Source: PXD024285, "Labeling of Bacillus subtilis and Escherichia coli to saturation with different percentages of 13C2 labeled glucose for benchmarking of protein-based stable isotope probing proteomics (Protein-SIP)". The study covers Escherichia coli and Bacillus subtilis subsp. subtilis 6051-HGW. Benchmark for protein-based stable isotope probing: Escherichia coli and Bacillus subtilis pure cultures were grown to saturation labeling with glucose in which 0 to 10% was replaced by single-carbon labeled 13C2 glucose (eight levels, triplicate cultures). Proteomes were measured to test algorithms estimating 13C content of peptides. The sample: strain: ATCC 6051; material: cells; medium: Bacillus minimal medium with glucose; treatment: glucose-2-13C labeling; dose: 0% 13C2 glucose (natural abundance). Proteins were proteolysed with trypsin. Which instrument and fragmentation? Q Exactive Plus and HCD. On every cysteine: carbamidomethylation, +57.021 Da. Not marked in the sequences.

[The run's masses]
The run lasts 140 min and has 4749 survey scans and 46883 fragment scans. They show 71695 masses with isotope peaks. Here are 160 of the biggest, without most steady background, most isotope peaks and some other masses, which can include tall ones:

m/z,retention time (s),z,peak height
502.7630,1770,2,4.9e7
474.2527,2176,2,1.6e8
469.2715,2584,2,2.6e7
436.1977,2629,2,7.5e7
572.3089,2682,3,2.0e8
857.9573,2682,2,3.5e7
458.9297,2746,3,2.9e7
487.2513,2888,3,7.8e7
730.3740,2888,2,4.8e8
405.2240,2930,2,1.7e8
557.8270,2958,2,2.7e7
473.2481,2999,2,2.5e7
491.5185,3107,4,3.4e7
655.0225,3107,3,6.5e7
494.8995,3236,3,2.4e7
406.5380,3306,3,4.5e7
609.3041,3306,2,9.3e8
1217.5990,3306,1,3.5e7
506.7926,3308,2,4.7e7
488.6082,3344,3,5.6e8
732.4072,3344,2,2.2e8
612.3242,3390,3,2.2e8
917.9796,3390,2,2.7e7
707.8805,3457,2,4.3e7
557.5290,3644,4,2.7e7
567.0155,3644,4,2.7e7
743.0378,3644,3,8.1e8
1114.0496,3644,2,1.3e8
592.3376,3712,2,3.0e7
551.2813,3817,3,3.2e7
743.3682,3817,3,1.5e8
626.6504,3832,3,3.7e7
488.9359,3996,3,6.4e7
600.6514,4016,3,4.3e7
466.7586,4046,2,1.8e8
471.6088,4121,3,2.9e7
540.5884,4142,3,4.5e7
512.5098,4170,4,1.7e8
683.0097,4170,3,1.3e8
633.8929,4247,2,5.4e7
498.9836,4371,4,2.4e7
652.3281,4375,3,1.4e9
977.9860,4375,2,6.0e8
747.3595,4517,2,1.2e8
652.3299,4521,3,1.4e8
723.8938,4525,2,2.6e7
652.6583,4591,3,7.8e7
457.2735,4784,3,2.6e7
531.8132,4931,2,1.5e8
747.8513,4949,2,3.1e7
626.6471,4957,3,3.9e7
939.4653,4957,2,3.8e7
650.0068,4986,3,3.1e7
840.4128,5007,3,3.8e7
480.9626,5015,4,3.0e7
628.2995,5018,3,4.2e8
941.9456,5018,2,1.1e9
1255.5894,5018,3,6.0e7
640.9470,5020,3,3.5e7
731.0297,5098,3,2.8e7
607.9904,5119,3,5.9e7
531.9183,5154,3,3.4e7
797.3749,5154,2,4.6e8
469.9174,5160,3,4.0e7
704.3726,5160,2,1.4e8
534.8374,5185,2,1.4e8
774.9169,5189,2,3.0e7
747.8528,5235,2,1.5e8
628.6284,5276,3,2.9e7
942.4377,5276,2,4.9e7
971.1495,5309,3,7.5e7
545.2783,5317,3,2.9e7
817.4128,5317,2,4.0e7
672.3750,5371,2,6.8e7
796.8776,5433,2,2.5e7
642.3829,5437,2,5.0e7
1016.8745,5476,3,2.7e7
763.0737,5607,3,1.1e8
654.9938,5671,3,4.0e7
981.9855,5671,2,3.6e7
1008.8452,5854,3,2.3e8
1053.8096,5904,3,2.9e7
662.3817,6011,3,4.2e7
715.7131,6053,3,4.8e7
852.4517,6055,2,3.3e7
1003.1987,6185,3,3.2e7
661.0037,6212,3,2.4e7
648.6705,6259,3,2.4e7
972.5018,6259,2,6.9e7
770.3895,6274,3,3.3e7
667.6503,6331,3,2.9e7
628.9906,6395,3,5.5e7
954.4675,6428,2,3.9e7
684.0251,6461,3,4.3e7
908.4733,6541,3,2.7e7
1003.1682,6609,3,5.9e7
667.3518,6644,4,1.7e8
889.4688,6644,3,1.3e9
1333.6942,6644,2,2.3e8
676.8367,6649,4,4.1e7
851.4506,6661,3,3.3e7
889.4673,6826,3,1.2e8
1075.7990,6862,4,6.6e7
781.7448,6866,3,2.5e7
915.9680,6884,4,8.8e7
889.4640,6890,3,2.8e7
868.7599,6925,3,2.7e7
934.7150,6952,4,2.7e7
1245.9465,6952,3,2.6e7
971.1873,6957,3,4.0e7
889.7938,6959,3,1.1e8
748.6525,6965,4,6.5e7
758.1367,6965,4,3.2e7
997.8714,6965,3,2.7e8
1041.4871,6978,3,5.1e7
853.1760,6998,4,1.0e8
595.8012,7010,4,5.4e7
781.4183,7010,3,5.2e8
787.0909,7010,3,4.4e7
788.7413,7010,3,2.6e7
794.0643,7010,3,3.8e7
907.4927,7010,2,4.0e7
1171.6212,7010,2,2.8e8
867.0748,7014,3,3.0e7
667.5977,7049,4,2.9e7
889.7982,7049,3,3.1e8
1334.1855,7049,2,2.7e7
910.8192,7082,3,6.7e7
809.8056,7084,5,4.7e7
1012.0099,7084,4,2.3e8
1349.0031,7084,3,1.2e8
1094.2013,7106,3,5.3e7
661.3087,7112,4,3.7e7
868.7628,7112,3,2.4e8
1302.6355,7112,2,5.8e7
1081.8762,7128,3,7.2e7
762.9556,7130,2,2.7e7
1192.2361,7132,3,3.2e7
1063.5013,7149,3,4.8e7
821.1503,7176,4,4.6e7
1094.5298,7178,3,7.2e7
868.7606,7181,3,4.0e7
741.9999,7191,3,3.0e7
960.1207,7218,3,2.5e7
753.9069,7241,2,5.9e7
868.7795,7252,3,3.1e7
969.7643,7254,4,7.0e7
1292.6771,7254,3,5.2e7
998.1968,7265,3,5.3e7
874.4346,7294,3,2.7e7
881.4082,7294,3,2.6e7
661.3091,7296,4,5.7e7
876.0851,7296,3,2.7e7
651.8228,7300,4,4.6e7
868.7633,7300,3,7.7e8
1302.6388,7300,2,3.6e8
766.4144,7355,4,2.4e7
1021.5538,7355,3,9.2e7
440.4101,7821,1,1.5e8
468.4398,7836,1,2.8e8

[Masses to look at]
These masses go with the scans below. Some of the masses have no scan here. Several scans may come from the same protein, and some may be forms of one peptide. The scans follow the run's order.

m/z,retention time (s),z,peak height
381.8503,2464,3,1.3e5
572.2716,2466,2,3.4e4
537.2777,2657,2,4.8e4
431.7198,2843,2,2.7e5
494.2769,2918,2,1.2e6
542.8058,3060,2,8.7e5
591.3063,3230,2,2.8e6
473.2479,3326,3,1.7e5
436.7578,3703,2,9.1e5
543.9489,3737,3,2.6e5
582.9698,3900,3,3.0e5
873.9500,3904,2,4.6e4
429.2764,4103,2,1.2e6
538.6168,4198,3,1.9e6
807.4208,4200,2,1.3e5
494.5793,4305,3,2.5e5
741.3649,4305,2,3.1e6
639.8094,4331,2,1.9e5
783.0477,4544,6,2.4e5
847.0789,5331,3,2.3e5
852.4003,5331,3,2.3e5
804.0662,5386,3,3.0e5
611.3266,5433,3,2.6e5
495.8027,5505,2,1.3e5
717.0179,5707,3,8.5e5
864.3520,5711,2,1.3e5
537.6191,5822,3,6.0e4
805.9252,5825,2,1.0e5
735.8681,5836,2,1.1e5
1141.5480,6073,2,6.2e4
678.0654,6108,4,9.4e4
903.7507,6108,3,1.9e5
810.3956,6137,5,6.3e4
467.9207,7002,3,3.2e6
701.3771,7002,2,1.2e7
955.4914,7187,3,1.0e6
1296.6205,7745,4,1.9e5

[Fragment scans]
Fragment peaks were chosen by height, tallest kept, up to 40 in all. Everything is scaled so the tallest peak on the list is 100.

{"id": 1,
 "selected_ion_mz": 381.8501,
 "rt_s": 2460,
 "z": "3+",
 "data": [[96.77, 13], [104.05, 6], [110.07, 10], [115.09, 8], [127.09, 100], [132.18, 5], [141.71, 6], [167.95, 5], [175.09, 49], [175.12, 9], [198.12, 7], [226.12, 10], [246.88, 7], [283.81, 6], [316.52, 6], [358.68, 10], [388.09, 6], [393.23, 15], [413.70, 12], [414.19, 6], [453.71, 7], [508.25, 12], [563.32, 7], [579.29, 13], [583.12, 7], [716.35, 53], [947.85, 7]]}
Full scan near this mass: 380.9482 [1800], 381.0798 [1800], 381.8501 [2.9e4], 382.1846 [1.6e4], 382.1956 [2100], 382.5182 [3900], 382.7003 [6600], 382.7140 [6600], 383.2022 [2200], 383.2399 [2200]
Matched peaks: [(175.12, "y(1) +R"), (393.23, "y(3) +AF"), (508.25, "y(4) +D"), (579.29, "y(5) +A"), (716.35, "y(6) +H"), (358.68, "y(6) 2+"), (413.70, "y(7)-H2O 2+"), (414.19, "y(7)-NH3 2+"), (175.09, "a(2)"), (198.12, "int PQ-CO"), (226.12, "int PQ"), (104.05, "imm. M"), (110.07, "imm. H")]
Top hit: AMPQHADAFR
Chance of being right: 99%

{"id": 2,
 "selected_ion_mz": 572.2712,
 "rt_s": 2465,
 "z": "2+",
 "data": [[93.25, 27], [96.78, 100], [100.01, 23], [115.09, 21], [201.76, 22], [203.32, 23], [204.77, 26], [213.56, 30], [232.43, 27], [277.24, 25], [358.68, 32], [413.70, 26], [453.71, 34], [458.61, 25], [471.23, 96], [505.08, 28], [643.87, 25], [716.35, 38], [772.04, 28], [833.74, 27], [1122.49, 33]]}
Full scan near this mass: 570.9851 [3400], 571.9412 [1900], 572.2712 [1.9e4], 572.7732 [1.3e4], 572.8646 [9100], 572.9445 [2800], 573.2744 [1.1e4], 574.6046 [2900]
Matched peaks: [(716.35, "y(6)"), (358.68, "y(6) 2+"), (471.23, "y(8) 2+ +PQ"), (413.70, "y(7)-H2O 2+")]
Top hit: AMPQHADAFR
Chance of being right: 60%
Alternatives: another sequence or form (prob. 40%)

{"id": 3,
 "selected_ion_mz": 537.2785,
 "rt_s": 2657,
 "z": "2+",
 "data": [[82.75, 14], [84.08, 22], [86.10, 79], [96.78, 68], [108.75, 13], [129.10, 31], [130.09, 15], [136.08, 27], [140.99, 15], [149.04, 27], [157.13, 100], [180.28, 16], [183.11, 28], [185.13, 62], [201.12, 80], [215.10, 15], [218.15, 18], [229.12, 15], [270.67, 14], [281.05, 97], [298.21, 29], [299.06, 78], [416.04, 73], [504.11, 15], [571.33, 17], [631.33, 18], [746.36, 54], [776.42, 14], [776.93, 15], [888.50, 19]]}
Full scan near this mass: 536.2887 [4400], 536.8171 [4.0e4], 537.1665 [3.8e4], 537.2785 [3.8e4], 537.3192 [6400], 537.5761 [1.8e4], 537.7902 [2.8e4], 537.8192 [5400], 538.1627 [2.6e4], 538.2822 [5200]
Matched peaks: [(218.15, "y(2) +AK"), (631.33, "y(6)"), (746.36, "y(7) +D"), (229.12, "b(2) +EV"), (129.10, "y(1)-H2O"), (130.09, "y(1)-NH3"), (201.12, "a(2)"), (84.08, "imm. K-NH3")]
Top hit: EVVDANVEAK
Chance of being right: 90%

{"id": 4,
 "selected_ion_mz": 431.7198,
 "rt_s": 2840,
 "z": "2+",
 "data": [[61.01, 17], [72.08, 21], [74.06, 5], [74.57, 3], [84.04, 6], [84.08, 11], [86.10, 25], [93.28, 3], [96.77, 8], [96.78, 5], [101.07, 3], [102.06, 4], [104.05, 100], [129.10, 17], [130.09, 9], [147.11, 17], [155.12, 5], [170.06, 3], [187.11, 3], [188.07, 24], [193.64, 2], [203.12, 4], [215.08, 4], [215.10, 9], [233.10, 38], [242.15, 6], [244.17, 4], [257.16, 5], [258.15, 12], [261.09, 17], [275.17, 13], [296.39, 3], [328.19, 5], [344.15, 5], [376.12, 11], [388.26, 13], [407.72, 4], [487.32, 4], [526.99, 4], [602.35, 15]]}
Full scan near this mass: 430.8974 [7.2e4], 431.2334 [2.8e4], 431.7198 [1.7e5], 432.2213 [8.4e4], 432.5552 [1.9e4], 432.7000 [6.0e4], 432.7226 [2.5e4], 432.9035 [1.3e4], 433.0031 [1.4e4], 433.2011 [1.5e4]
Matched peaks: [(147.11, "y(1) +K"), (275.17, "y(2) +Q"), (388.26, "y(3) +L"), (487.32, "y(4) +V"), (244.17, "y(4) 2+"), (602.35, "y(5) +D"), (261.09, "b(2) +ME"), (376.12, "b(3) +D"), (129.10, "y(1)-H2O"), (130.09, "y(1)-NH3"), (257.16, "y(2)-H2O"), (258.15, "y(2)-NH3"), (233.10, "a(2)"), (187.11, "int DV-CO"), (215.10, "int DV"), (242.15, "int LQ"), (328.19, "int DVL"), (344.15, "int EDV"), (72.08, "imm. V"), (84.04, "imm. E-H2O"), (84.08, "imm. K-NH3"), (86.10, "imm. L/I"), (101.07, "imm. Q"), (102.06, "imm. E"), (104.05, "imm. M")]
Top hit: MEDVLQK
Chance of being right: 99%

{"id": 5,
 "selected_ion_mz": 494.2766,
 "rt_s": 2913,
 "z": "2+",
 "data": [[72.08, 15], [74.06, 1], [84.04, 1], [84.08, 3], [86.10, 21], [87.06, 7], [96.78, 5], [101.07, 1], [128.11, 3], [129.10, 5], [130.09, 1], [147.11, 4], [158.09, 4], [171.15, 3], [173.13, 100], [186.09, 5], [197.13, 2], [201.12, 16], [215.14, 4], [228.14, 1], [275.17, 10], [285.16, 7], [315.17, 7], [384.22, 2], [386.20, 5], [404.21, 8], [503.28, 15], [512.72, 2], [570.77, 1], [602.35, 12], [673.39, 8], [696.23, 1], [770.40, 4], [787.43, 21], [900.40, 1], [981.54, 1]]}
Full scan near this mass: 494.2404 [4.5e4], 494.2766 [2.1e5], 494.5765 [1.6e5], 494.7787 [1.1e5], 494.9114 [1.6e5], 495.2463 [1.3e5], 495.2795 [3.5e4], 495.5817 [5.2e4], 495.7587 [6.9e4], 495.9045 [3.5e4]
Matched peaks: [(147.11, "y(1) +K"), (275.17, "y(3) +GA"), (404.21, "y(4) +E"), (503.28, "y(5) +V"), (602.35, "y(6) +V"), (673.39, "y(7) +A"), (787.43, "y(8) +N"), (201.12, "b(2) +SI"), (315.17, "b(3) +N"), (386.20, "b(4) +A"), (770.40, "b(8)"), (129.10, "y(1)-H2O"), (130.09, "y(1)-NH3"), (173.13, "a(2)"), (158.09, "int NA-CO"), (186.09, "int NA"), (228.14, "int IN"), (285.16, "int NAV"), (384.22, "int NAVV"), (72.08, "imm. V"), (84.04, "imm. E-H2O"), (84.08, "imm. K-NH3"), (86.10, "imm. L/I"), (87.06, "imm. N")]
Top hit: SINAVVEGAK
Chance of being right: 99%

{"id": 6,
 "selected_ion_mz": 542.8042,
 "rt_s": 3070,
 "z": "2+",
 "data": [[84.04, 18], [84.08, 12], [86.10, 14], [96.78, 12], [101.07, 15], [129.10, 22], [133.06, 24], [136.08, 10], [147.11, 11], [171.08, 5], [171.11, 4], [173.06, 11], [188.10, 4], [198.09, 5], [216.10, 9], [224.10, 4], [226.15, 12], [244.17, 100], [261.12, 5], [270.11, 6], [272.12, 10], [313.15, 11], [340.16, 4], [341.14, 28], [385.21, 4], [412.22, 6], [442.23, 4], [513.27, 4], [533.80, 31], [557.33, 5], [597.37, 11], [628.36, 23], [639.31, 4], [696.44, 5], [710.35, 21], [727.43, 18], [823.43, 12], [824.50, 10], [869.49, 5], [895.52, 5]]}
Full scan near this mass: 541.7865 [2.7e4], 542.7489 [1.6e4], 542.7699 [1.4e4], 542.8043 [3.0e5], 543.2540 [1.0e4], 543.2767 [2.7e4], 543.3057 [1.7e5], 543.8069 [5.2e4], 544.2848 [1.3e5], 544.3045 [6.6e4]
Matched peaks: [(147.11, "y(1) +K"), (244.17, "y(2) +P"), (557.33, "y(5) +EAI"), (628.36, "y(6) +A"), (727.43, "y(7) +V"), (216.10, "b(2) +QS"), (129.10, "y(1)-H2O"), (226.15, "y(2)-H2O"), (198.09, "b(2)-H2O"), (270.11, "b(3)-NH3"), (340.16, "b(4)-H2O"), (341.14, "b(4)-NH3"), (639.31, "b(7)-H2O"), (710.35, "b(8)-H2O"), (823.43, "b(9)-H2O"), (101.07, "a(1)"), (188.10, "a(2)"), (533.80, "p-H2O 2+"), (171.11, "int AV"), (272.12, "int AEA"), (385.21, "int AEAI"), (84.04, "imm. E-H2O"), (84.08, "imm. K-NH3"), (86.10, "imm. L/I")]
Top hit: QSAAVAEAIPK
Chance of being right: 99%

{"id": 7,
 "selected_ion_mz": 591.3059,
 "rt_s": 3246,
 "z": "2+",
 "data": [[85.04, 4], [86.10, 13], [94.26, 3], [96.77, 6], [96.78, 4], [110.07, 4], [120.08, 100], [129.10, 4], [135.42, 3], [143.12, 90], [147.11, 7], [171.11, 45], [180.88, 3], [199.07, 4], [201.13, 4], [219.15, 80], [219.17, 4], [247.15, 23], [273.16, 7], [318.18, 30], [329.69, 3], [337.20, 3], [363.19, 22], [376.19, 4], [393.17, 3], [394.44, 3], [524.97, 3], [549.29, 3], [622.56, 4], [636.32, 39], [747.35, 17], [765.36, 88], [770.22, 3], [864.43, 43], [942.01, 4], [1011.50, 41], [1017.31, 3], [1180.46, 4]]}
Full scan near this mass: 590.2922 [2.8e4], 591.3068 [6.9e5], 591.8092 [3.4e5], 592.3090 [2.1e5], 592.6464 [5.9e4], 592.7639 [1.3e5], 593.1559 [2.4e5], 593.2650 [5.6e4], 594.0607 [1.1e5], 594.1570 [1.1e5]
Matched peaks: [(147.11, "y(1) +K"), (363.19, "y(3) +SE"), (549.29, "y(5) +SV"), (636.32, "y(6) +S"), (765.36, "y(7) +E"), (864.43, "y(8) +V"), (1011.50, "y(9) +F"), (171.11, "b(2) +AV"), (318.18, "b(3) +F"), (129.10, "y(1)-H2O"), (747.35, "y(7)-H2O"), (143.12, "a(2)"), (219.15, "int VF-CO"), (247.15, "int VF"), (376.19, "int FVE"), (120.08, "imm. F")]
Top hit: AVFVESSVSEK
Chance of being right: 99%

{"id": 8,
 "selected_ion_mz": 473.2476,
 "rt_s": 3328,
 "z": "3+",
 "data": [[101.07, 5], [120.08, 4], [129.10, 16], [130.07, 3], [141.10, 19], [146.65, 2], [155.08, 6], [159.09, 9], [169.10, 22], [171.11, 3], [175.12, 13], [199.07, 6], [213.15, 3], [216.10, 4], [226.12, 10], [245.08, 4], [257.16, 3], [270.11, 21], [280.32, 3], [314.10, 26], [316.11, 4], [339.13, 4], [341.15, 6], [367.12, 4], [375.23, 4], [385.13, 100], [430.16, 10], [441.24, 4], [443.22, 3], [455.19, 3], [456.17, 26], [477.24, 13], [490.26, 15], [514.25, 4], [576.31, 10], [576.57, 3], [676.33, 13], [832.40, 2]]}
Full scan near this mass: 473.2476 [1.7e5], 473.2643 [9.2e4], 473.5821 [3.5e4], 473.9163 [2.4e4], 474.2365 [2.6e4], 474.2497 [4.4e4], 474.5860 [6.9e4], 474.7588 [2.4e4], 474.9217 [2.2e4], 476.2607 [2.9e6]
Matched peaks: none
Top hit: none found

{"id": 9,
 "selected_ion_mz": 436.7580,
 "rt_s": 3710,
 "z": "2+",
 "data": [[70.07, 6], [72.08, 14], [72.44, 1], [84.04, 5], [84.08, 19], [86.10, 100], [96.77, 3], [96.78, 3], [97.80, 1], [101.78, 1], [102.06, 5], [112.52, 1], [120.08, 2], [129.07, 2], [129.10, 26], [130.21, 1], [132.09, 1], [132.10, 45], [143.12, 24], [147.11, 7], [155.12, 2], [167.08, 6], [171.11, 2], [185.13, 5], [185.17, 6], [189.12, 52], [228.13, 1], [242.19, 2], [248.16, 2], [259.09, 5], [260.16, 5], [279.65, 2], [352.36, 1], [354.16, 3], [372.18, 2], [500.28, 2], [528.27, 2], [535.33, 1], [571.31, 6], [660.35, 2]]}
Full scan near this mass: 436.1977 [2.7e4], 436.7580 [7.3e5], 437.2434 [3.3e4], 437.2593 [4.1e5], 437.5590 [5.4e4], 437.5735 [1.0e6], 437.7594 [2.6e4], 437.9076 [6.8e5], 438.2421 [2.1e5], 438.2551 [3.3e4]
Matched peaks: [(132.10, "y(1) +L"), (189.12, "y(2) +G"), (260.16, "y(3) +A"), (242.19, "b(2) +IK"), (500.28, "b(4) +EE"), (171.11, "y(2)-H2O"), (129.07, "int AG"), (185.13, "int IA"), (259.09, "int EE"), (354.16, "int EEI-H2O"), (372.18, "int EEI"), (84.04, "imm. E-H2O"), (84.08, "imm. K-NH3"), (86.10, "imm. L/I"), (102.06, "imm. E")]
Top hit: IKEEIAGL
Chance of being right: 98%

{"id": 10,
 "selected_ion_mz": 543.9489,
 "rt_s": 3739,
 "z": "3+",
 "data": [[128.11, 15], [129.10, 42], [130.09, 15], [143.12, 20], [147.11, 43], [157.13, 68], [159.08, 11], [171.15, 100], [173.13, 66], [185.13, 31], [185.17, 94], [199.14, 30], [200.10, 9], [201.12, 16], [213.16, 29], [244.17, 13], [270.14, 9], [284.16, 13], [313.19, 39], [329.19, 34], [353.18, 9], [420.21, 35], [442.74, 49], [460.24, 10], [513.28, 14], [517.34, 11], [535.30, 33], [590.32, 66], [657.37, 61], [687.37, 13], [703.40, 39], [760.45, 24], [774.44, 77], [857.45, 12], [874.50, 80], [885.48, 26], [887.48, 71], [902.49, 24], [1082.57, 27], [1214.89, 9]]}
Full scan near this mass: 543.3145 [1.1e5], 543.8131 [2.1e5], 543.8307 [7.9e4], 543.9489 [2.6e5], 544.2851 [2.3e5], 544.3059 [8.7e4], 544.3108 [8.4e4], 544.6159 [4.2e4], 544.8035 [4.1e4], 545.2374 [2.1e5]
Matched peaks: [(147.11, "y(1) +K"), (657.37, "y(5)"), (329.19, "y(5) 2+"), (513.28, "y(9) 2+"), (1082.57, "y(10) +G"), (201.12, "b(2) +VT"), (129.10, "y(1)-H2O"), (130.09, "y(1)-NH3"), (270.14, "b(3)-H2O"), (173.13, "a(2)")]
Top hit: VTSLM[Oxidation]GPGVDPHLYK
Chance of being right: 90%

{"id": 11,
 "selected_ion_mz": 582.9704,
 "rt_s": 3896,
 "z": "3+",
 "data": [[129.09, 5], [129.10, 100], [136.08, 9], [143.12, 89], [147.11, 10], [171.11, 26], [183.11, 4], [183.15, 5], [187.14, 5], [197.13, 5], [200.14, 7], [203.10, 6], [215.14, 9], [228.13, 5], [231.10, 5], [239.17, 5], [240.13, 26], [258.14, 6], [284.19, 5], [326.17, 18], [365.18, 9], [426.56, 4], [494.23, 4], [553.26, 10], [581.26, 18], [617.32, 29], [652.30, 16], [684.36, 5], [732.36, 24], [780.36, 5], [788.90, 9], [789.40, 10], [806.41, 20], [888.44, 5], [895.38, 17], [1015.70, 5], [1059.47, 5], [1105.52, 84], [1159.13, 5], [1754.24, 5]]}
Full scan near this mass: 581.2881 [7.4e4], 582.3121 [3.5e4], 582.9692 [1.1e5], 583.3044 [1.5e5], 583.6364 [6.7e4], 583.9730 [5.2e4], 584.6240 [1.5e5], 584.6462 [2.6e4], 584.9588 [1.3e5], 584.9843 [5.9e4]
Matched peaks: [(147.11, "y(1) +K"), (365.18, "y(3) +SM"), (494.23, "y(4) +E"), (581.26, "y(5) +S"), (652.30, "y(6) +A"), (780.36, "y(7) +Q"), (895.38, "y(8) +D"), (1105.52, "y(10) +PL"), (553.26, "y(10) 2+"), (617.32, "y(11) 2+ +K"), (732.36, "y(13) 2+ +TE"), (788.90, "y(14) 2+ +L"), (171.11, "b(2) +GL"), (284.19, "b(3) +L"), (129.10, "y(1)-H2O"), (143.12, "a(2)"), (187.14, "int LT-CO"), (197.13, "int LT-H2O"), (203.10, "int TE-CO"), (215.14, "int LT"), (231.10, "int TE"), (240.13, "int EK-H2O"), (258.14, "int EK"), (326.17, "int PLD")]
Top hit: GLLTEKPLDQASESMK
Chance of being right: 99%

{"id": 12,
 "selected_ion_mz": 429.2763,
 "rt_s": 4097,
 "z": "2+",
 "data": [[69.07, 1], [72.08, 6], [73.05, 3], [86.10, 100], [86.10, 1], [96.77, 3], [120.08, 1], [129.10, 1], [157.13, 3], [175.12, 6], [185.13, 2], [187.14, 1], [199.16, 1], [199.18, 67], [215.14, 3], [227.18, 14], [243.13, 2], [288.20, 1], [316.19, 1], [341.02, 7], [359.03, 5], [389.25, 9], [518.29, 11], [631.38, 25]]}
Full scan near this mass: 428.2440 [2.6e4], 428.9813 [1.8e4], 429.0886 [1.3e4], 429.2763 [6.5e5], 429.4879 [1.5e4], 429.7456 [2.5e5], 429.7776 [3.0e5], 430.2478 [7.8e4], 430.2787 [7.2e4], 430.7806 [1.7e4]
Matched peaks: [(175.12, "y(1) +R"), (288.20, "y(2) +I"), (389.25, "y(3) +T"), (518.29, "y(4) +E"), (631.38, "y(5) +L"), (316.19, "y(5) 2+"), (227.18, "b(2) +LI"), (199.18, "a(2)"), (187.14, "int TI-CO"), (215.14, "int TI"), (243.13, "int LE"), (86.10, "imm. L/I")]
Top hit: LILETIR
Chance of being right: 99%

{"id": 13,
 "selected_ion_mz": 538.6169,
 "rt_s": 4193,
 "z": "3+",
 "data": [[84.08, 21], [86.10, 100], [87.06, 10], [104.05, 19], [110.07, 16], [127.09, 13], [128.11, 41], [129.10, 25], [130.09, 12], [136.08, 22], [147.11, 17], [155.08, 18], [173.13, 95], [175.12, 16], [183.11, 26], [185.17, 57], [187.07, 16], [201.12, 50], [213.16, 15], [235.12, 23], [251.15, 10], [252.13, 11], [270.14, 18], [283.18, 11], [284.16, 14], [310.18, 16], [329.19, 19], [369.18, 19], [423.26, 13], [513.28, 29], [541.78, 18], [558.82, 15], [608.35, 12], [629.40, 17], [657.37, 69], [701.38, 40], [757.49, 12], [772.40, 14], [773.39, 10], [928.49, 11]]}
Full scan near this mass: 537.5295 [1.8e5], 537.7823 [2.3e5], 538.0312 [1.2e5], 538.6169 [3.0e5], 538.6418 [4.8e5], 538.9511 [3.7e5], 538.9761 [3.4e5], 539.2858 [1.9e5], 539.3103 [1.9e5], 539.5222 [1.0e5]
Compared with scan 10, the neutral mass is about 16.00 Da lighter. Recurring here: scan 10's b(2), y(1), y(5), y(5) 2+ and y(9) 2+.
Matched peaks: [(147.11, "y(1) +K"), (310.18, "y(2) +Y"), (423.26, "y(3) +L"), (657.37, "y(5) +PH"), (329.19, "y(5) 2+"), (772.40, "y(6) +D"), (928.49, "y(8) +GV"), (513.28, "y(9) 2+ +P"), (541.78, "y(10) 2+ +G"), (201.12, "b(2) +VT"), (129.10, "y(1)-H2O"), (130.09, "y(1)-NH3"), (183.11, "b(2)-H2O"), (270.14, "b(3)-H2O"), (173.13, "a(2)"), (127.09, "int GP-CO"), (155.08, "int GP"), (235.12, "int PH"), (251.15, "int HL"), (369.18, "int PGVD"), (84.08, "imm. K-NH3"), (86.10, "imm. L/I"), (104.05, "imm. M"), (110.07, "imm. H"), (136.08, "imm. Y")]
Top hit: VTSLMGPGVDPHLYK
Chance of being right: 99%

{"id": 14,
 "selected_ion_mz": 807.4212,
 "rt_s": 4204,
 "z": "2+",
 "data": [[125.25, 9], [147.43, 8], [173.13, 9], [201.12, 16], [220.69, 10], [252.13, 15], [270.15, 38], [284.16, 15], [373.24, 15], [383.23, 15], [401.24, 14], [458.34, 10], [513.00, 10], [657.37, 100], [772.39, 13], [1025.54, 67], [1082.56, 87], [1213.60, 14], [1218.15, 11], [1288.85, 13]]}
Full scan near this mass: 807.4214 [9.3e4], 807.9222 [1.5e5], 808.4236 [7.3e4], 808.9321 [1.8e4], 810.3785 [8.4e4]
The same neutral mass as scan 13, in a different charge state and at about the same time. The peaks in common include scan 13's b(2), y(5) and y(6).
Matched peaks: [(657.37, "y(5)"), (772.39, "y(6) +D"), (1025.54, "y(9) +PGV"), (1082.56, "y(10) +G"), (1213.60, "y(11) +M"), (201.12, "b(2) +VT"), (401.24, "b(4) +SL"), (270.15, "b(3)-H2O"), (383.23, "b(4)-H2O"), (173.13, "a(2)"), (373.24, "a(4)")]
Top hit: VTSLMGPGVDPHLYK
Chance of being right: 90%

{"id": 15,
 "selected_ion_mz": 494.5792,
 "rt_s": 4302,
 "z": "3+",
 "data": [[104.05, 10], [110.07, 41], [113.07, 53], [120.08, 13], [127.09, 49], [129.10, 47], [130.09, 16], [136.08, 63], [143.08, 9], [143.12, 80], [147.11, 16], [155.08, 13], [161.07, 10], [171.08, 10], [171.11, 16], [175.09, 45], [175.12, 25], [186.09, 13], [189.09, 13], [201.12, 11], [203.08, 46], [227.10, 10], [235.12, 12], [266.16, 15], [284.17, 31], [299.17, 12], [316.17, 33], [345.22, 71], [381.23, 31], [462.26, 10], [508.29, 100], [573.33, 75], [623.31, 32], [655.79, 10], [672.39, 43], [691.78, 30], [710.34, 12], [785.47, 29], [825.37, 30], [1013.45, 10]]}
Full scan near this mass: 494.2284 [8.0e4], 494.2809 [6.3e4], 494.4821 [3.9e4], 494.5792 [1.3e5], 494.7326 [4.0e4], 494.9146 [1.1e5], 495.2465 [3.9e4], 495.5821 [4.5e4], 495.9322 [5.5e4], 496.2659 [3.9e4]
Matched peaks: [(175.12, "y(1) +R"), (345.22, "y(3) +GL"), (508.29, "y(4) +Y"), (623.31, "y(5) +D"), (710.34, "y(6) +S"), (825.37, "y(7) +D"), (1013.45, "y(9) +ST"), (171.11, "b(2) +GL"), (299.17, "b(3) +Q"), (143.12, "a(2)"), (136.08, "imm. Y")]
Top hit: GLQGLSTDSDYGLR
Chance of being right: 99%
Probably mixed in: AMLVPELSK, 2+, precursor 494.28. Ions: y(1) 147.11, b(2) 203.08, b(3) 316.17, y(5) 573.33, y(6) 672.39, y(7) 785.47

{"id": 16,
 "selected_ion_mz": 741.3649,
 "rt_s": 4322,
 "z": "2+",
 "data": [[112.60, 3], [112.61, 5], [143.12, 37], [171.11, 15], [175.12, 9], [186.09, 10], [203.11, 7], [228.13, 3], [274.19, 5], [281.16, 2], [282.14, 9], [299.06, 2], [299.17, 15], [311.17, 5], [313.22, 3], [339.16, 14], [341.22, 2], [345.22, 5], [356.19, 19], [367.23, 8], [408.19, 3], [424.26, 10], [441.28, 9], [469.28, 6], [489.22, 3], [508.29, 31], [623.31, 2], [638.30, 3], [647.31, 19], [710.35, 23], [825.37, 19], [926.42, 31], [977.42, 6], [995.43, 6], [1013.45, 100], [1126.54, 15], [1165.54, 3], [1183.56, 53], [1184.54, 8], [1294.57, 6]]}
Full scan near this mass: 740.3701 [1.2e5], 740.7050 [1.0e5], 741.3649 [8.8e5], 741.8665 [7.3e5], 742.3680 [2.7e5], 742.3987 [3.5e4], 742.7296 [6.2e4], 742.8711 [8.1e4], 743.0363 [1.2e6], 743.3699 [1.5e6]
The same neutral mass as scan 15, at another charge and at about the same time. The peaks in common include that scan's b(3), y(1), y(3), y(4), y(5), y(6), y(7) and y(9).
Matched peaks: [(175.12, "y(1) +R"), (345.22, "y(3) +GL"), (508.29, "y(4) +Y"), (623.31, "y(5) +D"), (710.35, "y(6) +S"), (825.37, "y(7) +D"), (926.42, "y(8) +T"), (1013.45, "y(9) +S"), (1126.54, "y(10) +L"), (1183.56, "y(11) +G"), (171.11, "b(2) +GL"), (299.17, "b(3) +Q"), (356.19, "b(4) +G"), (469.28, "b(5) +L"), (1165.54, "y(11)-H2O"), (647.31, "y(12)-H2O 2+"), (281.16, "b(3)-H2O"), (282.14, "b(3)-NH3"), (339.16, "b(4)-NH3"), (143.12, "a(2)"), (441.28, "a(5)"), (186.09, "int QG")]
Top hit: GLQGLSTDSDYGLR
Chance of being right: 99%

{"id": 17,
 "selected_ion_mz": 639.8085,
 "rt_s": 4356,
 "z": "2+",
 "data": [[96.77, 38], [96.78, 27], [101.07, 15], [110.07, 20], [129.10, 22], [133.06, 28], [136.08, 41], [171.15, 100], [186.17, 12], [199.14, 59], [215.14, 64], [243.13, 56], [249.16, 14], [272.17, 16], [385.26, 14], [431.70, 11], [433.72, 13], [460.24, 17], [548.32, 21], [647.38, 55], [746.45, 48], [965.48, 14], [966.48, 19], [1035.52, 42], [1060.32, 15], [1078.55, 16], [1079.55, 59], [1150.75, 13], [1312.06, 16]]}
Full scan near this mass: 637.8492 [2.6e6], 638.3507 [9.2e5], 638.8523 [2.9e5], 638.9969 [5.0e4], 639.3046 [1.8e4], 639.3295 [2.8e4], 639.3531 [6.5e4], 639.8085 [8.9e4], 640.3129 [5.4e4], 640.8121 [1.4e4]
Matched peaks: [(272.17, "y(2) +PR"), (385.26, "y(3) +L"), (548.32, "y(4) +Y"), (647.38, "y(5) +V"), (746.45, "y(6) +V"), (1035.52, "y(8) +CE"), (101.07, "imm. Q"), (136.08, "imm. Y")]
Top hit: DQCEVVYLPR
Chance of being right: 99%

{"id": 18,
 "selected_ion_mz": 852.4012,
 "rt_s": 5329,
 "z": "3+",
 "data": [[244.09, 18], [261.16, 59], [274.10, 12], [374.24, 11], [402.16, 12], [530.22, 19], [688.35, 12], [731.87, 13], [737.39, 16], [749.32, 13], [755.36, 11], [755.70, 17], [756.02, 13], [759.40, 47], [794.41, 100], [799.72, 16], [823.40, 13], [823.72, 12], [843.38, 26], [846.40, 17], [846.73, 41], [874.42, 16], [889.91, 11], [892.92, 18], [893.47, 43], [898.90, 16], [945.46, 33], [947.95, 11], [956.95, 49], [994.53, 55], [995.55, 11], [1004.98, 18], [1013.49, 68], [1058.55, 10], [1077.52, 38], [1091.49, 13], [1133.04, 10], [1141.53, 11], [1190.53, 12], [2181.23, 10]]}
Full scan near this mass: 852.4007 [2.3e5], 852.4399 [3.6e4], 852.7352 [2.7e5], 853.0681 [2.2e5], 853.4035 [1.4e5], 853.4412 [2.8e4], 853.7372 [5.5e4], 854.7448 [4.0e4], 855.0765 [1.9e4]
Matched peaks: none
Top hit: none found

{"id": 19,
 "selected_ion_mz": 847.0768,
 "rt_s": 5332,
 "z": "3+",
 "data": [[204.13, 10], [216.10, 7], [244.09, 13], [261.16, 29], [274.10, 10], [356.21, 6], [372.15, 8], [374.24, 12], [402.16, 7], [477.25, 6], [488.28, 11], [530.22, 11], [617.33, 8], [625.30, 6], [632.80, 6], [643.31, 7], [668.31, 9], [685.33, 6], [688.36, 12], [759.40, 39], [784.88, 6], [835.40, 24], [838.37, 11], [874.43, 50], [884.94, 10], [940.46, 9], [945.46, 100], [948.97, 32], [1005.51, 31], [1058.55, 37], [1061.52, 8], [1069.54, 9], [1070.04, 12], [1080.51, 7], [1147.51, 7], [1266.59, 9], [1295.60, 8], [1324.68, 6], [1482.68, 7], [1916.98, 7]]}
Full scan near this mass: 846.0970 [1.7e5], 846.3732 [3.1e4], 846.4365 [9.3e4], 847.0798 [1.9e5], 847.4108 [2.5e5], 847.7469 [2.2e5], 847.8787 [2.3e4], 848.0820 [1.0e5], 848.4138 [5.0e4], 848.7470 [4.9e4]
Matched peaks: none
Top hit: unknown

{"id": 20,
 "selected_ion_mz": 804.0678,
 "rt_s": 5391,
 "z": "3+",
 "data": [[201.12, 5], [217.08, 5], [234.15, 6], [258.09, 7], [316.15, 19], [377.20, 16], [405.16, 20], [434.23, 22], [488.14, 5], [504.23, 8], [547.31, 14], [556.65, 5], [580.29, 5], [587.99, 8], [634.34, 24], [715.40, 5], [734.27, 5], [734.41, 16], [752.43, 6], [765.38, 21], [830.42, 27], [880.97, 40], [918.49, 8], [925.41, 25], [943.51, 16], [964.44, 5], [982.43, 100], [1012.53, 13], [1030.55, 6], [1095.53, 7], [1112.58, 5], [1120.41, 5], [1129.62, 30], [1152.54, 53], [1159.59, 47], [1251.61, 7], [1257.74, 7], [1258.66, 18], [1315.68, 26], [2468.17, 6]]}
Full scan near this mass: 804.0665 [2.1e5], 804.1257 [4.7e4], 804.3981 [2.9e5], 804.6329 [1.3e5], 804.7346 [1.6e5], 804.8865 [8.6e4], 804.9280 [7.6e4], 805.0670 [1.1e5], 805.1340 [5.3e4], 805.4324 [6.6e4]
Matched peaks: [(377.20, "y(3) +TEK"), (434.23, "y(4) +G"), (547.31, "y(5) +L"), (634.34, "y(6) +S"), (765.38, "y(7) +M"), (925.41, "y(8) +C"), (982.43, "y(9) +G"), (1095.53, "y(10) +L"), (1152.54, "y(11) +G"), (1251.61, "y(12) +V"), (715.40, "b(7)"), (830.42, "b(8) +D"), (943.51, "b(9) +I"), (1030.55, "b(10) +S"), (1159.59, "b(11) +E"), (580.29, "b(11) 2+"), (1258.66, "b(12) +V"), (1315.68, "b(13) +G"), (964.44, "y(9)-H2O"), (1012.53, "b(10)-H2O"), (201.12, "int IS"), (316.15, "int SDL")]
Top hit: KLGTSDLDISEVGLGCMSLGTEK
Chance of being right: 99%
Probably mixed in: ESCEEVEQELGYPCFVKPANLGSSVGISK, 4+, precursor 804.13. Ions: b(2) 217.08, y(2) 234.15, b(6) 734.27, y(8) 734.41, b(9) 1120.41, y(12) 1129.62

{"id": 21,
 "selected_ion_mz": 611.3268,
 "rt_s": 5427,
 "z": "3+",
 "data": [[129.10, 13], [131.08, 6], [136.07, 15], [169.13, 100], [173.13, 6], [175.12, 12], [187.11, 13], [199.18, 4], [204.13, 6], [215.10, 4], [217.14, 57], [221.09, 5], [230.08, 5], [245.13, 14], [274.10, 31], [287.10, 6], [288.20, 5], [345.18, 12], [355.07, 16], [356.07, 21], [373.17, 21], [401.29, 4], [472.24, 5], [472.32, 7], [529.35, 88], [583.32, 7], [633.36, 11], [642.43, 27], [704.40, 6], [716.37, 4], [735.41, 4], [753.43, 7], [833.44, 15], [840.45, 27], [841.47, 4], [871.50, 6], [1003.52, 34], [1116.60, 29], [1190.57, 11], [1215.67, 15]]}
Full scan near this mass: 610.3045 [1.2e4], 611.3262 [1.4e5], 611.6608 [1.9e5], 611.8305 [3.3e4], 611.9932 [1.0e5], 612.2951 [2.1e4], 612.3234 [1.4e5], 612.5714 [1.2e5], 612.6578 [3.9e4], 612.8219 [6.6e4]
Matched peaks: [(204.13, "y(2) +GK"), (583.32, "y(5) +HLE"), (753.43, "y(7) +GL"), (840.45, "y(8) +S"), (1003.52, "y(9) +Y"), (1116.60, "y(10) +L"), (1215.67, "y(11) +V"), (245.13, "b(2) +LM"), (716.37, "b(7)"), (129.10, "y(1)-H2O"), (187.11, "y(2)-NH3"), (735.41, "y(7)-H2O"), (217.14, "a(2)"), (274.10, "int SAD"), (373.17, "int SADV"), (136.07, "imm. Y")]
Top hit: LMSADVVLYSGLHLEGK
Chance of being right: 99%

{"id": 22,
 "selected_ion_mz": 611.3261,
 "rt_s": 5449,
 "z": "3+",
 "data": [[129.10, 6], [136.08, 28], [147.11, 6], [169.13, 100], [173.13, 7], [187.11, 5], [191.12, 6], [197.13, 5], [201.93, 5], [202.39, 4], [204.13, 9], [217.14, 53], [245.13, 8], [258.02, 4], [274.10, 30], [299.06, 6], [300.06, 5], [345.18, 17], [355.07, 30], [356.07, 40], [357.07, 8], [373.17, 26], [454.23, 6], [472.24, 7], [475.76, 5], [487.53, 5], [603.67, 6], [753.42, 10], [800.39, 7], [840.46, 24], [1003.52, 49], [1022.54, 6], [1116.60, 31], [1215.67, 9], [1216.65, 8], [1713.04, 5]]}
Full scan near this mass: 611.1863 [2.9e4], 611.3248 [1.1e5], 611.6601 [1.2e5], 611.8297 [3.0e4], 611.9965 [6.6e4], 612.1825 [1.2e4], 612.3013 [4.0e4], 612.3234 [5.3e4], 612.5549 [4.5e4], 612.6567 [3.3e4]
The same precursor as scan 21 and at about the same time. Recurring here: scan 21's b(2), y(2), y(7), y(8), y(9), y(10) and y(11).
Matched peaks: [(147.11, "y(1) +K"), (204.13, "y(2) +G"), (753.42, "y(7)"), (840.46, "y(8) +S"), (1003.52, "y(9) +Y"), (1116.60, "y(10) +L"), (1215.67, "y(11) +V"), (245.13, "b(2) +LM"), (129.10, "y(1)-H2O"), (187.11, "y(2)-NH3"), (217.14, "a(2)"), (274.10, "int SAD"), (373.17, "int SADV"), (136.08, "imm. Y")]
Top hit: LMSADVVLYSGLHLEGK
Chance of being right: 99%

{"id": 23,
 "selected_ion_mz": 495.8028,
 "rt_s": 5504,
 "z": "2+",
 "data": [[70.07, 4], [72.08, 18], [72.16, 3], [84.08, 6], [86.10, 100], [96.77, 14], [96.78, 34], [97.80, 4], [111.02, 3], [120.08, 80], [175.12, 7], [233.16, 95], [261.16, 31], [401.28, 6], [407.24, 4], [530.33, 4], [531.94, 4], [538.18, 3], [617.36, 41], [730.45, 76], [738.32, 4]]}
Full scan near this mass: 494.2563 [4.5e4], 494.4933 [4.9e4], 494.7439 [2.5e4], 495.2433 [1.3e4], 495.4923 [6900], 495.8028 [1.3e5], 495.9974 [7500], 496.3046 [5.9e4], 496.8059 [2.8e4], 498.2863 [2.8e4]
Matched peaks: [(175.12, "y(1) +R"), (401.28, "y(3) +LI"), (530.33, "y(4) +E"), (617.36, "y(5) +S"), (730.45, "y(6) +I"), (261.16, "b(2) +FI"), (233.16, "a(2)"), (86.10, "imm. L/I"), (120.08, "imm. F")]
Top hit: FIISELIR
Chance of being right: 99%

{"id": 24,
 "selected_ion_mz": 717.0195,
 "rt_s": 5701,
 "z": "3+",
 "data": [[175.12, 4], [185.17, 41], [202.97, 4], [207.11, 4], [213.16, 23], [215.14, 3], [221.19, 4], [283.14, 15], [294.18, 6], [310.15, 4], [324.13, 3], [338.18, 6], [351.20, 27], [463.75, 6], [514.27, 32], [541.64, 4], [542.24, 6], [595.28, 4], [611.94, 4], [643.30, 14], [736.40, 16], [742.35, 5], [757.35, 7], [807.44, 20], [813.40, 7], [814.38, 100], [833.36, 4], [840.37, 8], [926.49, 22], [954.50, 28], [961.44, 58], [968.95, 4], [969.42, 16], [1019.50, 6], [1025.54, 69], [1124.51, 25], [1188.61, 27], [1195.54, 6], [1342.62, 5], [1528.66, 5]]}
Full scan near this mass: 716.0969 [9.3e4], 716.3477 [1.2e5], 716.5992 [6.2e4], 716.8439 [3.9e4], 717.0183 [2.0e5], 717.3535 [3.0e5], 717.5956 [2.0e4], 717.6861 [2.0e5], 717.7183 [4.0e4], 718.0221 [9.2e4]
Matched peaks: [(294.18, "y(2) +FK"), (351.20, "y(3) +G"), (514.27, "y(4) +Y"), (643.30, "y(5) +E"), (757.35, "y(6) +N"), (814.38, "y(7) +G"), (961.44, "y(8) +F"), (1124.51, "y(9) +Y"), (1195.54, "y(10) +A"), (1342.62, "y(11) +F"), (1528.66, "y(13) +DA"), (833.36, "y(14) 2+ +H"), (968.95, "y(17) 2+ +VTA"), (213.16, "b(2) +VL"), (736.40, "b(7)"), (807.44, "b(8) +A"), (954.50, "b(9) +F"), (1025.54, "b(10) +A"), (1188.61, "b(11) +Y"), (185.17, "a(2)"), (310.15, "int TAH"), (324.13, "int AHD")]
Top hit: VLVTAHDAFAYFGNEYGFK
Chance of being right: 99%

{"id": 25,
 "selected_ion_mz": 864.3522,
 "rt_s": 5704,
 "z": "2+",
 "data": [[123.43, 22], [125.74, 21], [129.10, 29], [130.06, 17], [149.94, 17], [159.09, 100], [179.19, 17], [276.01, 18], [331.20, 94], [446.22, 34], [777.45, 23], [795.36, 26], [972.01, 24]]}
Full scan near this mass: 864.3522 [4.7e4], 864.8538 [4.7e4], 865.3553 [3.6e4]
Matched peaks: [(331.20, "y(3) +PSK"), (446.22, "y(4) +D"), (795.36, "y(6) +YW"), (129.10, "y(1)-H2O"), (159.09, "imm. W")]
Top hit: WDDGSEGWYWDPSK
Chance of being right: 60%
Alternatives: another sequence or form (prob. 40%)

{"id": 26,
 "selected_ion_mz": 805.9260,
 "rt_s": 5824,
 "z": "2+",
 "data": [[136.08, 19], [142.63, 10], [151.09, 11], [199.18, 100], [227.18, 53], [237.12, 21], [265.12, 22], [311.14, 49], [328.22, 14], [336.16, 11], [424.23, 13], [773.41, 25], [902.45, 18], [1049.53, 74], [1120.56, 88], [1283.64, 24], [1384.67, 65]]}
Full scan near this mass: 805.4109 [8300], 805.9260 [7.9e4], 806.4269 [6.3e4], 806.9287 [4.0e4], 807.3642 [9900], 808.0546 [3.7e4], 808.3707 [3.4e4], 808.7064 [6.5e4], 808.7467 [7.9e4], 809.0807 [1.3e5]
Matched peaks: [(773.41, "y(6)"), (902.45, "y(7) +E"), (1049.53, "y(8) +F"), (1120.56, "y(9) +A"), (1283.64, "y(10) +Y"), (1384.67, "y(11) +T"), (227.18, "b(2) +LI"), (328.22, "b(3) +T"), (199.18, "a(2)"), (237.12, "int TY-CO"), (265.12, "int TY"), (136.08, "imm. Y")]
Top hit: LITYAFEELELNR
Chance of being right: 99%

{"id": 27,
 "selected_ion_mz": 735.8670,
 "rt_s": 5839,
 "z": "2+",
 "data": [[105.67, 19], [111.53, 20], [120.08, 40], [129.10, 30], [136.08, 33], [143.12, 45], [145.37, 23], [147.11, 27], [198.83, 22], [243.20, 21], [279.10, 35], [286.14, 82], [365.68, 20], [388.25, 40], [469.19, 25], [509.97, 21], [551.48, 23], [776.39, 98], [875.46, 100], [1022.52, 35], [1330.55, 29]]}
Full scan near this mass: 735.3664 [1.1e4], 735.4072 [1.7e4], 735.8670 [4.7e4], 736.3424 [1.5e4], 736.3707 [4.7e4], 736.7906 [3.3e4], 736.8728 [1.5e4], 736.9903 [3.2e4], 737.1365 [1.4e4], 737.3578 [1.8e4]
Matched peaks: [(147.11, "y(1) +K"), (388.25, "y(4) +GAL"), (776.39, "y(7) +CVE"), (875.46, "y(8) +V"), (1022.52, "y(9) +F"), (286.14, "b(3) +GLD"), (129.10, "y(1)-H2O"), (143.12, "a(2)"), (120.08, "imm. F"), (136.08, "imm. Y")]
Top hit: GLDYFVCVEGALK
Chance of being right: 99%

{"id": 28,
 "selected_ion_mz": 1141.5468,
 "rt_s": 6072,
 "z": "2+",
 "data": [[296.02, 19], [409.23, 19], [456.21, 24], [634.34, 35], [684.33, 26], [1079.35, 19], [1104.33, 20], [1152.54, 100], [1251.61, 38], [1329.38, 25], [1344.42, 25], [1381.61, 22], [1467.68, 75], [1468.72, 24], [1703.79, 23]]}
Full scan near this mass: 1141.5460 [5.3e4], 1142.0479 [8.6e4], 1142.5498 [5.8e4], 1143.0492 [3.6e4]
Compared with scan 20, the neutral mass is about 128.10 Da lighter. Recurring here: scan 20's y(6), y(11) and y(12).
Matched peaks: [(634.34, "y(6)"), (1152.54, "y(11)"), (1251.61, "y(12) +V"), (1467.68, "y(14) +SE"), (456.21, "b(5)-H2O"), (684.33, "b(7)-H2O")]
Top hit: LGTSDLDISEVGLGCMSLGTEK
Chance of being right: 60%
Alternatives: another sequence or form (prob. 40%)

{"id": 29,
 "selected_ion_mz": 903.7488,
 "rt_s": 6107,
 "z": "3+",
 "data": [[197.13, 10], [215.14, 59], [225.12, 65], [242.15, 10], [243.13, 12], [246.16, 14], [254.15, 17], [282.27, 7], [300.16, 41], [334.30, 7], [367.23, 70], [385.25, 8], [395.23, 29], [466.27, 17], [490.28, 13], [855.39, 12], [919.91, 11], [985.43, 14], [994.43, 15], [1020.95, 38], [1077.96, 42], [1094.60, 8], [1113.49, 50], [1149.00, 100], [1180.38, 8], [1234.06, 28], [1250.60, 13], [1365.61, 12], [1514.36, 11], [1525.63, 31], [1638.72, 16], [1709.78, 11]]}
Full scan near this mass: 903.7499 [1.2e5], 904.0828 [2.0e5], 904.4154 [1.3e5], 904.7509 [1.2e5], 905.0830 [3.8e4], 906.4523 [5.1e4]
Matched peaks: [(246.16, "y(2) +AR"), (490.28, "y(4) +MI"), (994.43, "y(8)"), (1250.60, "y(10) +QK"), (1365.61, "y(11) +D"), (1525.63, "y(12) +C"), (1638.72, "y(13) +L"), (1709.78, "y(14) +A"), (855.39, "y(14) 2+"), (919.91, "y(15) 2+ +E"), (985.43, "y(16) 2+ +M"), (1020.95, "y(17) 2+ +A"), (1077.96, "y(18) 2+ +N"), (1113.49, "y(19) 2+ +A"), (1149.00, "y(20) 2+ +A"), (1234.06, "y(22) 2+ +GI"), (243.13, "b(2) +EL"), (300.16, "b(3) +G"), (225.12, "b(2)-H2O"), (395.23, "b(4)-H2O"), (466.27, "b(5)-H2O"), (215.14, "a(2)"), (242.15, "int GIA")]
Top hit: ELGIAANAMEALCDQKDEMEMIAR
Chance of being right: 99%

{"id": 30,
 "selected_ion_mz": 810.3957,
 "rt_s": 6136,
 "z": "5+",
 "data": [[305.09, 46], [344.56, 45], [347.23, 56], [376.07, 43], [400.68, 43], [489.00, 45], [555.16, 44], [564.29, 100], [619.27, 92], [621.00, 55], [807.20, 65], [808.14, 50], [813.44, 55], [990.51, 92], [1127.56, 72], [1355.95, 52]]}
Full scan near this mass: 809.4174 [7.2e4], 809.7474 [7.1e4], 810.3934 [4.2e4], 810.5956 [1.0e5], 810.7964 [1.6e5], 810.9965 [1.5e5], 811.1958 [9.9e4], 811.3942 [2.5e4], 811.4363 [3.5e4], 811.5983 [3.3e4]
Matched peaks: none
Top hit: no confident match

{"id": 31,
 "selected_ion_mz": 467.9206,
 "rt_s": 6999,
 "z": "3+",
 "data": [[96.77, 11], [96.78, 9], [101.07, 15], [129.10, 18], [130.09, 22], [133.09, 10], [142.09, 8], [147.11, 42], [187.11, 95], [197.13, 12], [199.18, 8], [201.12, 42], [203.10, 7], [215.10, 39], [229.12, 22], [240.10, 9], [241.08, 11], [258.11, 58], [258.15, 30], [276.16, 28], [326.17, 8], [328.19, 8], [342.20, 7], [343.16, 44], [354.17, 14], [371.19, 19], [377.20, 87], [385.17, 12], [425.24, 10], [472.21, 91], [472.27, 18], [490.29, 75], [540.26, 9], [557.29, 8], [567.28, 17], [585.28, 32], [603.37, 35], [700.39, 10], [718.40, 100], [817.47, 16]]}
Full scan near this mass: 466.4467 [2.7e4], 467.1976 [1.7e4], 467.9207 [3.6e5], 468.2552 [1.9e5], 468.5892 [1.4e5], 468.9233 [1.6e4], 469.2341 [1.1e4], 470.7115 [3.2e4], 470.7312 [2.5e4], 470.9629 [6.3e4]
Matched peaks: [(147.11, "y(1) +K"), (276.16, "y(2) +E"), (377.20, "y(3) +T"), (490.29, "y(4) +L"), (603.37, "y(5) +L"), (718.40, "y(6) +D"), (817.47, "y(7) +V"), (215.10, "b(2) +DV"), (343.16, "b(3) +Q"), (472.21, "b(4) +E"), (585.28, "b(5) +L"), (129.10, "y(1)-H2O"), (130.09, "y(1)-NH3"), (258.15, "y(2)-H2O"), (472.27, "y(4)-H2O"), (700.39, "y(6)-H2O"), (567.28, "b(5)-H2O"), (187.11, "a(2)"), (557.29, "a(5)"), (201.12, "int DL-CO"), (229.12, "int DL"), (240.10, "int QE-H2O"), (258.11, "int QE"), (328.19, "int LVD"), (342.20, "int ELV"), (371.19, "int QEL"), (101.07, "imm. Q")]
Top hit: DVQELVDLLTEK
Chance of being right: 99%

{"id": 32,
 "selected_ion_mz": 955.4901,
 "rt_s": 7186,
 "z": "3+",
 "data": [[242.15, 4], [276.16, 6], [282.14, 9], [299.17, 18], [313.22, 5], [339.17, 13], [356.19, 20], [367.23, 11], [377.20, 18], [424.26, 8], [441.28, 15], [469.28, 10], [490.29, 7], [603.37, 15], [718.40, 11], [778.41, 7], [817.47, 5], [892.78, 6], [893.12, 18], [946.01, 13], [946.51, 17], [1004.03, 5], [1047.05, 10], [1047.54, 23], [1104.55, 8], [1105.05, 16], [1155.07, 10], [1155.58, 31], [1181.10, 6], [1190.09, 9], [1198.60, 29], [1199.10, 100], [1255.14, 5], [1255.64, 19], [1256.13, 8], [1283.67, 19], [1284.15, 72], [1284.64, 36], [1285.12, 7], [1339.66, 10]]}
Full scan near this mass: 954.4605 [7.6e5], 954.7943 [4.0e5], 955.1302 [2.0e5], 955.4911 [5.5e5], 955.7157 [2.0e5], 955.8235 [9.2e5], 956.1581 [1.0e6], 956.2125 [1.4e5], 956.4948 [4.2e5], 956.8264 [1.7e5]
Compared with scan 16, the neutral mass is about 1382.73 Da heavier. Recurring here: that scan's b(3), b(4) and b(5).
Matched peaks: [(276.16, "y(2) +EK"), (377.20, "y(3) +T"), (490.29, "y(4) +L"), (603.37, "y(5) +L"), (718.40, "y(6) +D"), (817.47, "y(7) +V"), (946.01, "y(16) 2+"), (1047.05, "y(18) 2+ +SD"), (1104.55, "y(19) 2+ +D"), (1155.07, "y(20) 2+ +T"), (1198.60, "y(21) 2+ +S"), (1255.14, "y(22) 2+ +L"), (299.17, "b(3) +GLQ"), (356.19, "b(4) +G"), (469.28, "b(5) +L"), (1190.09, "y(21)-NH3 2+"), (282.14, "b(3)-NH3"), (339.17, "b(4)-NH3"), (441.28, "a(5)"), (946.51, "y(16) 2+ isotope"), (1047.54, "y(18) 2+ isotope"), (1105.05, "y(19) 2+ isotope")]
Top hit: GLQGLSTDSDYGLRDVQELVDLLTEK
Chance of being right: 98%

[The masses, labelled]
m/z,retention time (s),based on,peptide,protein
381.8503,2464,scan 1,AMPQHADAFR,mntA
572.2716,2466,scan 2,AMPQHADAFR (uncertain),"mntA, if the peptide is right"
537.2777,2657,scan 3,EVVDANVEAK,glmS
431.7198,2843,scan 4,MEDVLQK,mntA
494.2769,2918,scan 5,SINAVVEGAK,mntA
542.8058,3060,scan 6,QSAAVAEAIPK,mntA
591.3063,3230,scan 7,AVFVESSVSEK,mntA
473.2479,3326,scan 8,unknown,-
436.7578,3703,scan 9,IKEEIAGL,tagD
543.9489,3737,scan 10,VTSLM[Oxidation]GPGVDPHLYK,mntA
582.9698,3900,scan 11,GLLTEKPLDQASESMK,yqkF
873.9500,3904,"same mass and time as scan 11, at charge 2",GLLTEKPLDQASESMK,yqkF
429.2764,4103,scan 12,LILETIR,tagD
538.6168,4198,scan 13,VTSLMGPGVDPHLYK,mntA
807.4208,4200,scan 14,VTSLMGPGVDPHLYK,mntA
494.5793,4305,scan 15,GLQGLSTDSDYGLR,mntA
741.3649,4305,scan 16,GLQGLSTDSDYGLR,mntA
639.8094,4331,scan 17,DQCEVVYLPR,tagD
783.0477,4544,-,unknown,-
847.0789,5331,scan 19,unknown,-
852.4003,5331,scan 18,unknown,-
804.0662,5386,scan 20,KLGTSDLDISEVGLGCMSLGTEK,yqkF
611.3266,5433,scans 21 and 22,LMSADVVLYSGLHLEGK,mntA
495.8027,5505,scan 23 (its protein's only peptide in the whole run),FIISELIR,era (rests on one peptide)
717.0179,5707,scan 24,VLVTAHDAFAYFGNEYGFK,mntA
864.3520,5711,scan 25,WDDGSEGWYWDPSK (uncertain),"yqkF, if the peptide is right"
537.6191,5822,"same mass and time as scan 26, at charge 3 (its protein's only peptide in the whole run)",LITYAFEELELNR,ydaF (rests on one peptide)
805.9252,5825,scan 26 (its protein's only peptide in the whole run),LITYAFEELELNR,ydaF (rests on one peptide)
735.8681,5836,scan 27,GLDYFVCVEGALK,glmS
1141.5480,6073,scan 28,LGTSDLDISEVGLGCMSLGTEK (uncertain),"yqkF, if the peptide is right"
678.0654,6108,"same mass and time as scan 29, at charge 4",ELGIAANAMEALCDQKDEMEMIAR,glmS
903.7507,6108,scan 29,ELGIAANAMEALCDQKDEMEMIAR,glmS
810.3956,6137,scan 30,unknown,-
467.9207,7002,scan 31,DVQELVDLLTEK,mntA
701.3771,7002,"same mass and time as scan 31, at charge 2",DVQELVDLLTEK,mntA
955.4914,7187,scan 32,GLQGLSTDSDYGLRDVQELVDLLTEK,mntA
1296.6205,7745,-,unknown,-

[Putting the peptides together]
- Scans 1, 4, 5, 6, 7, 10, 13, 14, 15, 16, 21, 22, 24, 31 and 32: 11 peptides of Manganese-binding lipoprotein MntA (mntA, O34385). These scans cover residues 55-69, 78-101, 107-117, 154-163, 193-211, 214-239 and 243-263 of its 306 residues. Scan 2 may belong here too.
- Scans 3, 27 and 29: 3 peptides of Glutamine--fructose-6-phosphate aminotransferase [isomerizing] (glmS, P0CI73). These scans cover residues 56-65, 431-454 and 469-481 of its 600 residues.
- Scans 9, 12 and 17: 3 peptides of Glycerol-3-phosphate cytidylyltransferase (tagD, P27623). These scans cover residues 57-63, 104-113 and 122-129 of its 129 residues.
- Scans 11 and 20: 2 peptides of Uncharacterized oxidoreductase YqkF (yqkF, P54569). These scans cover residues 5-27 and 202-217 of its 306 residues. Scans 25 and 28 may belong here too.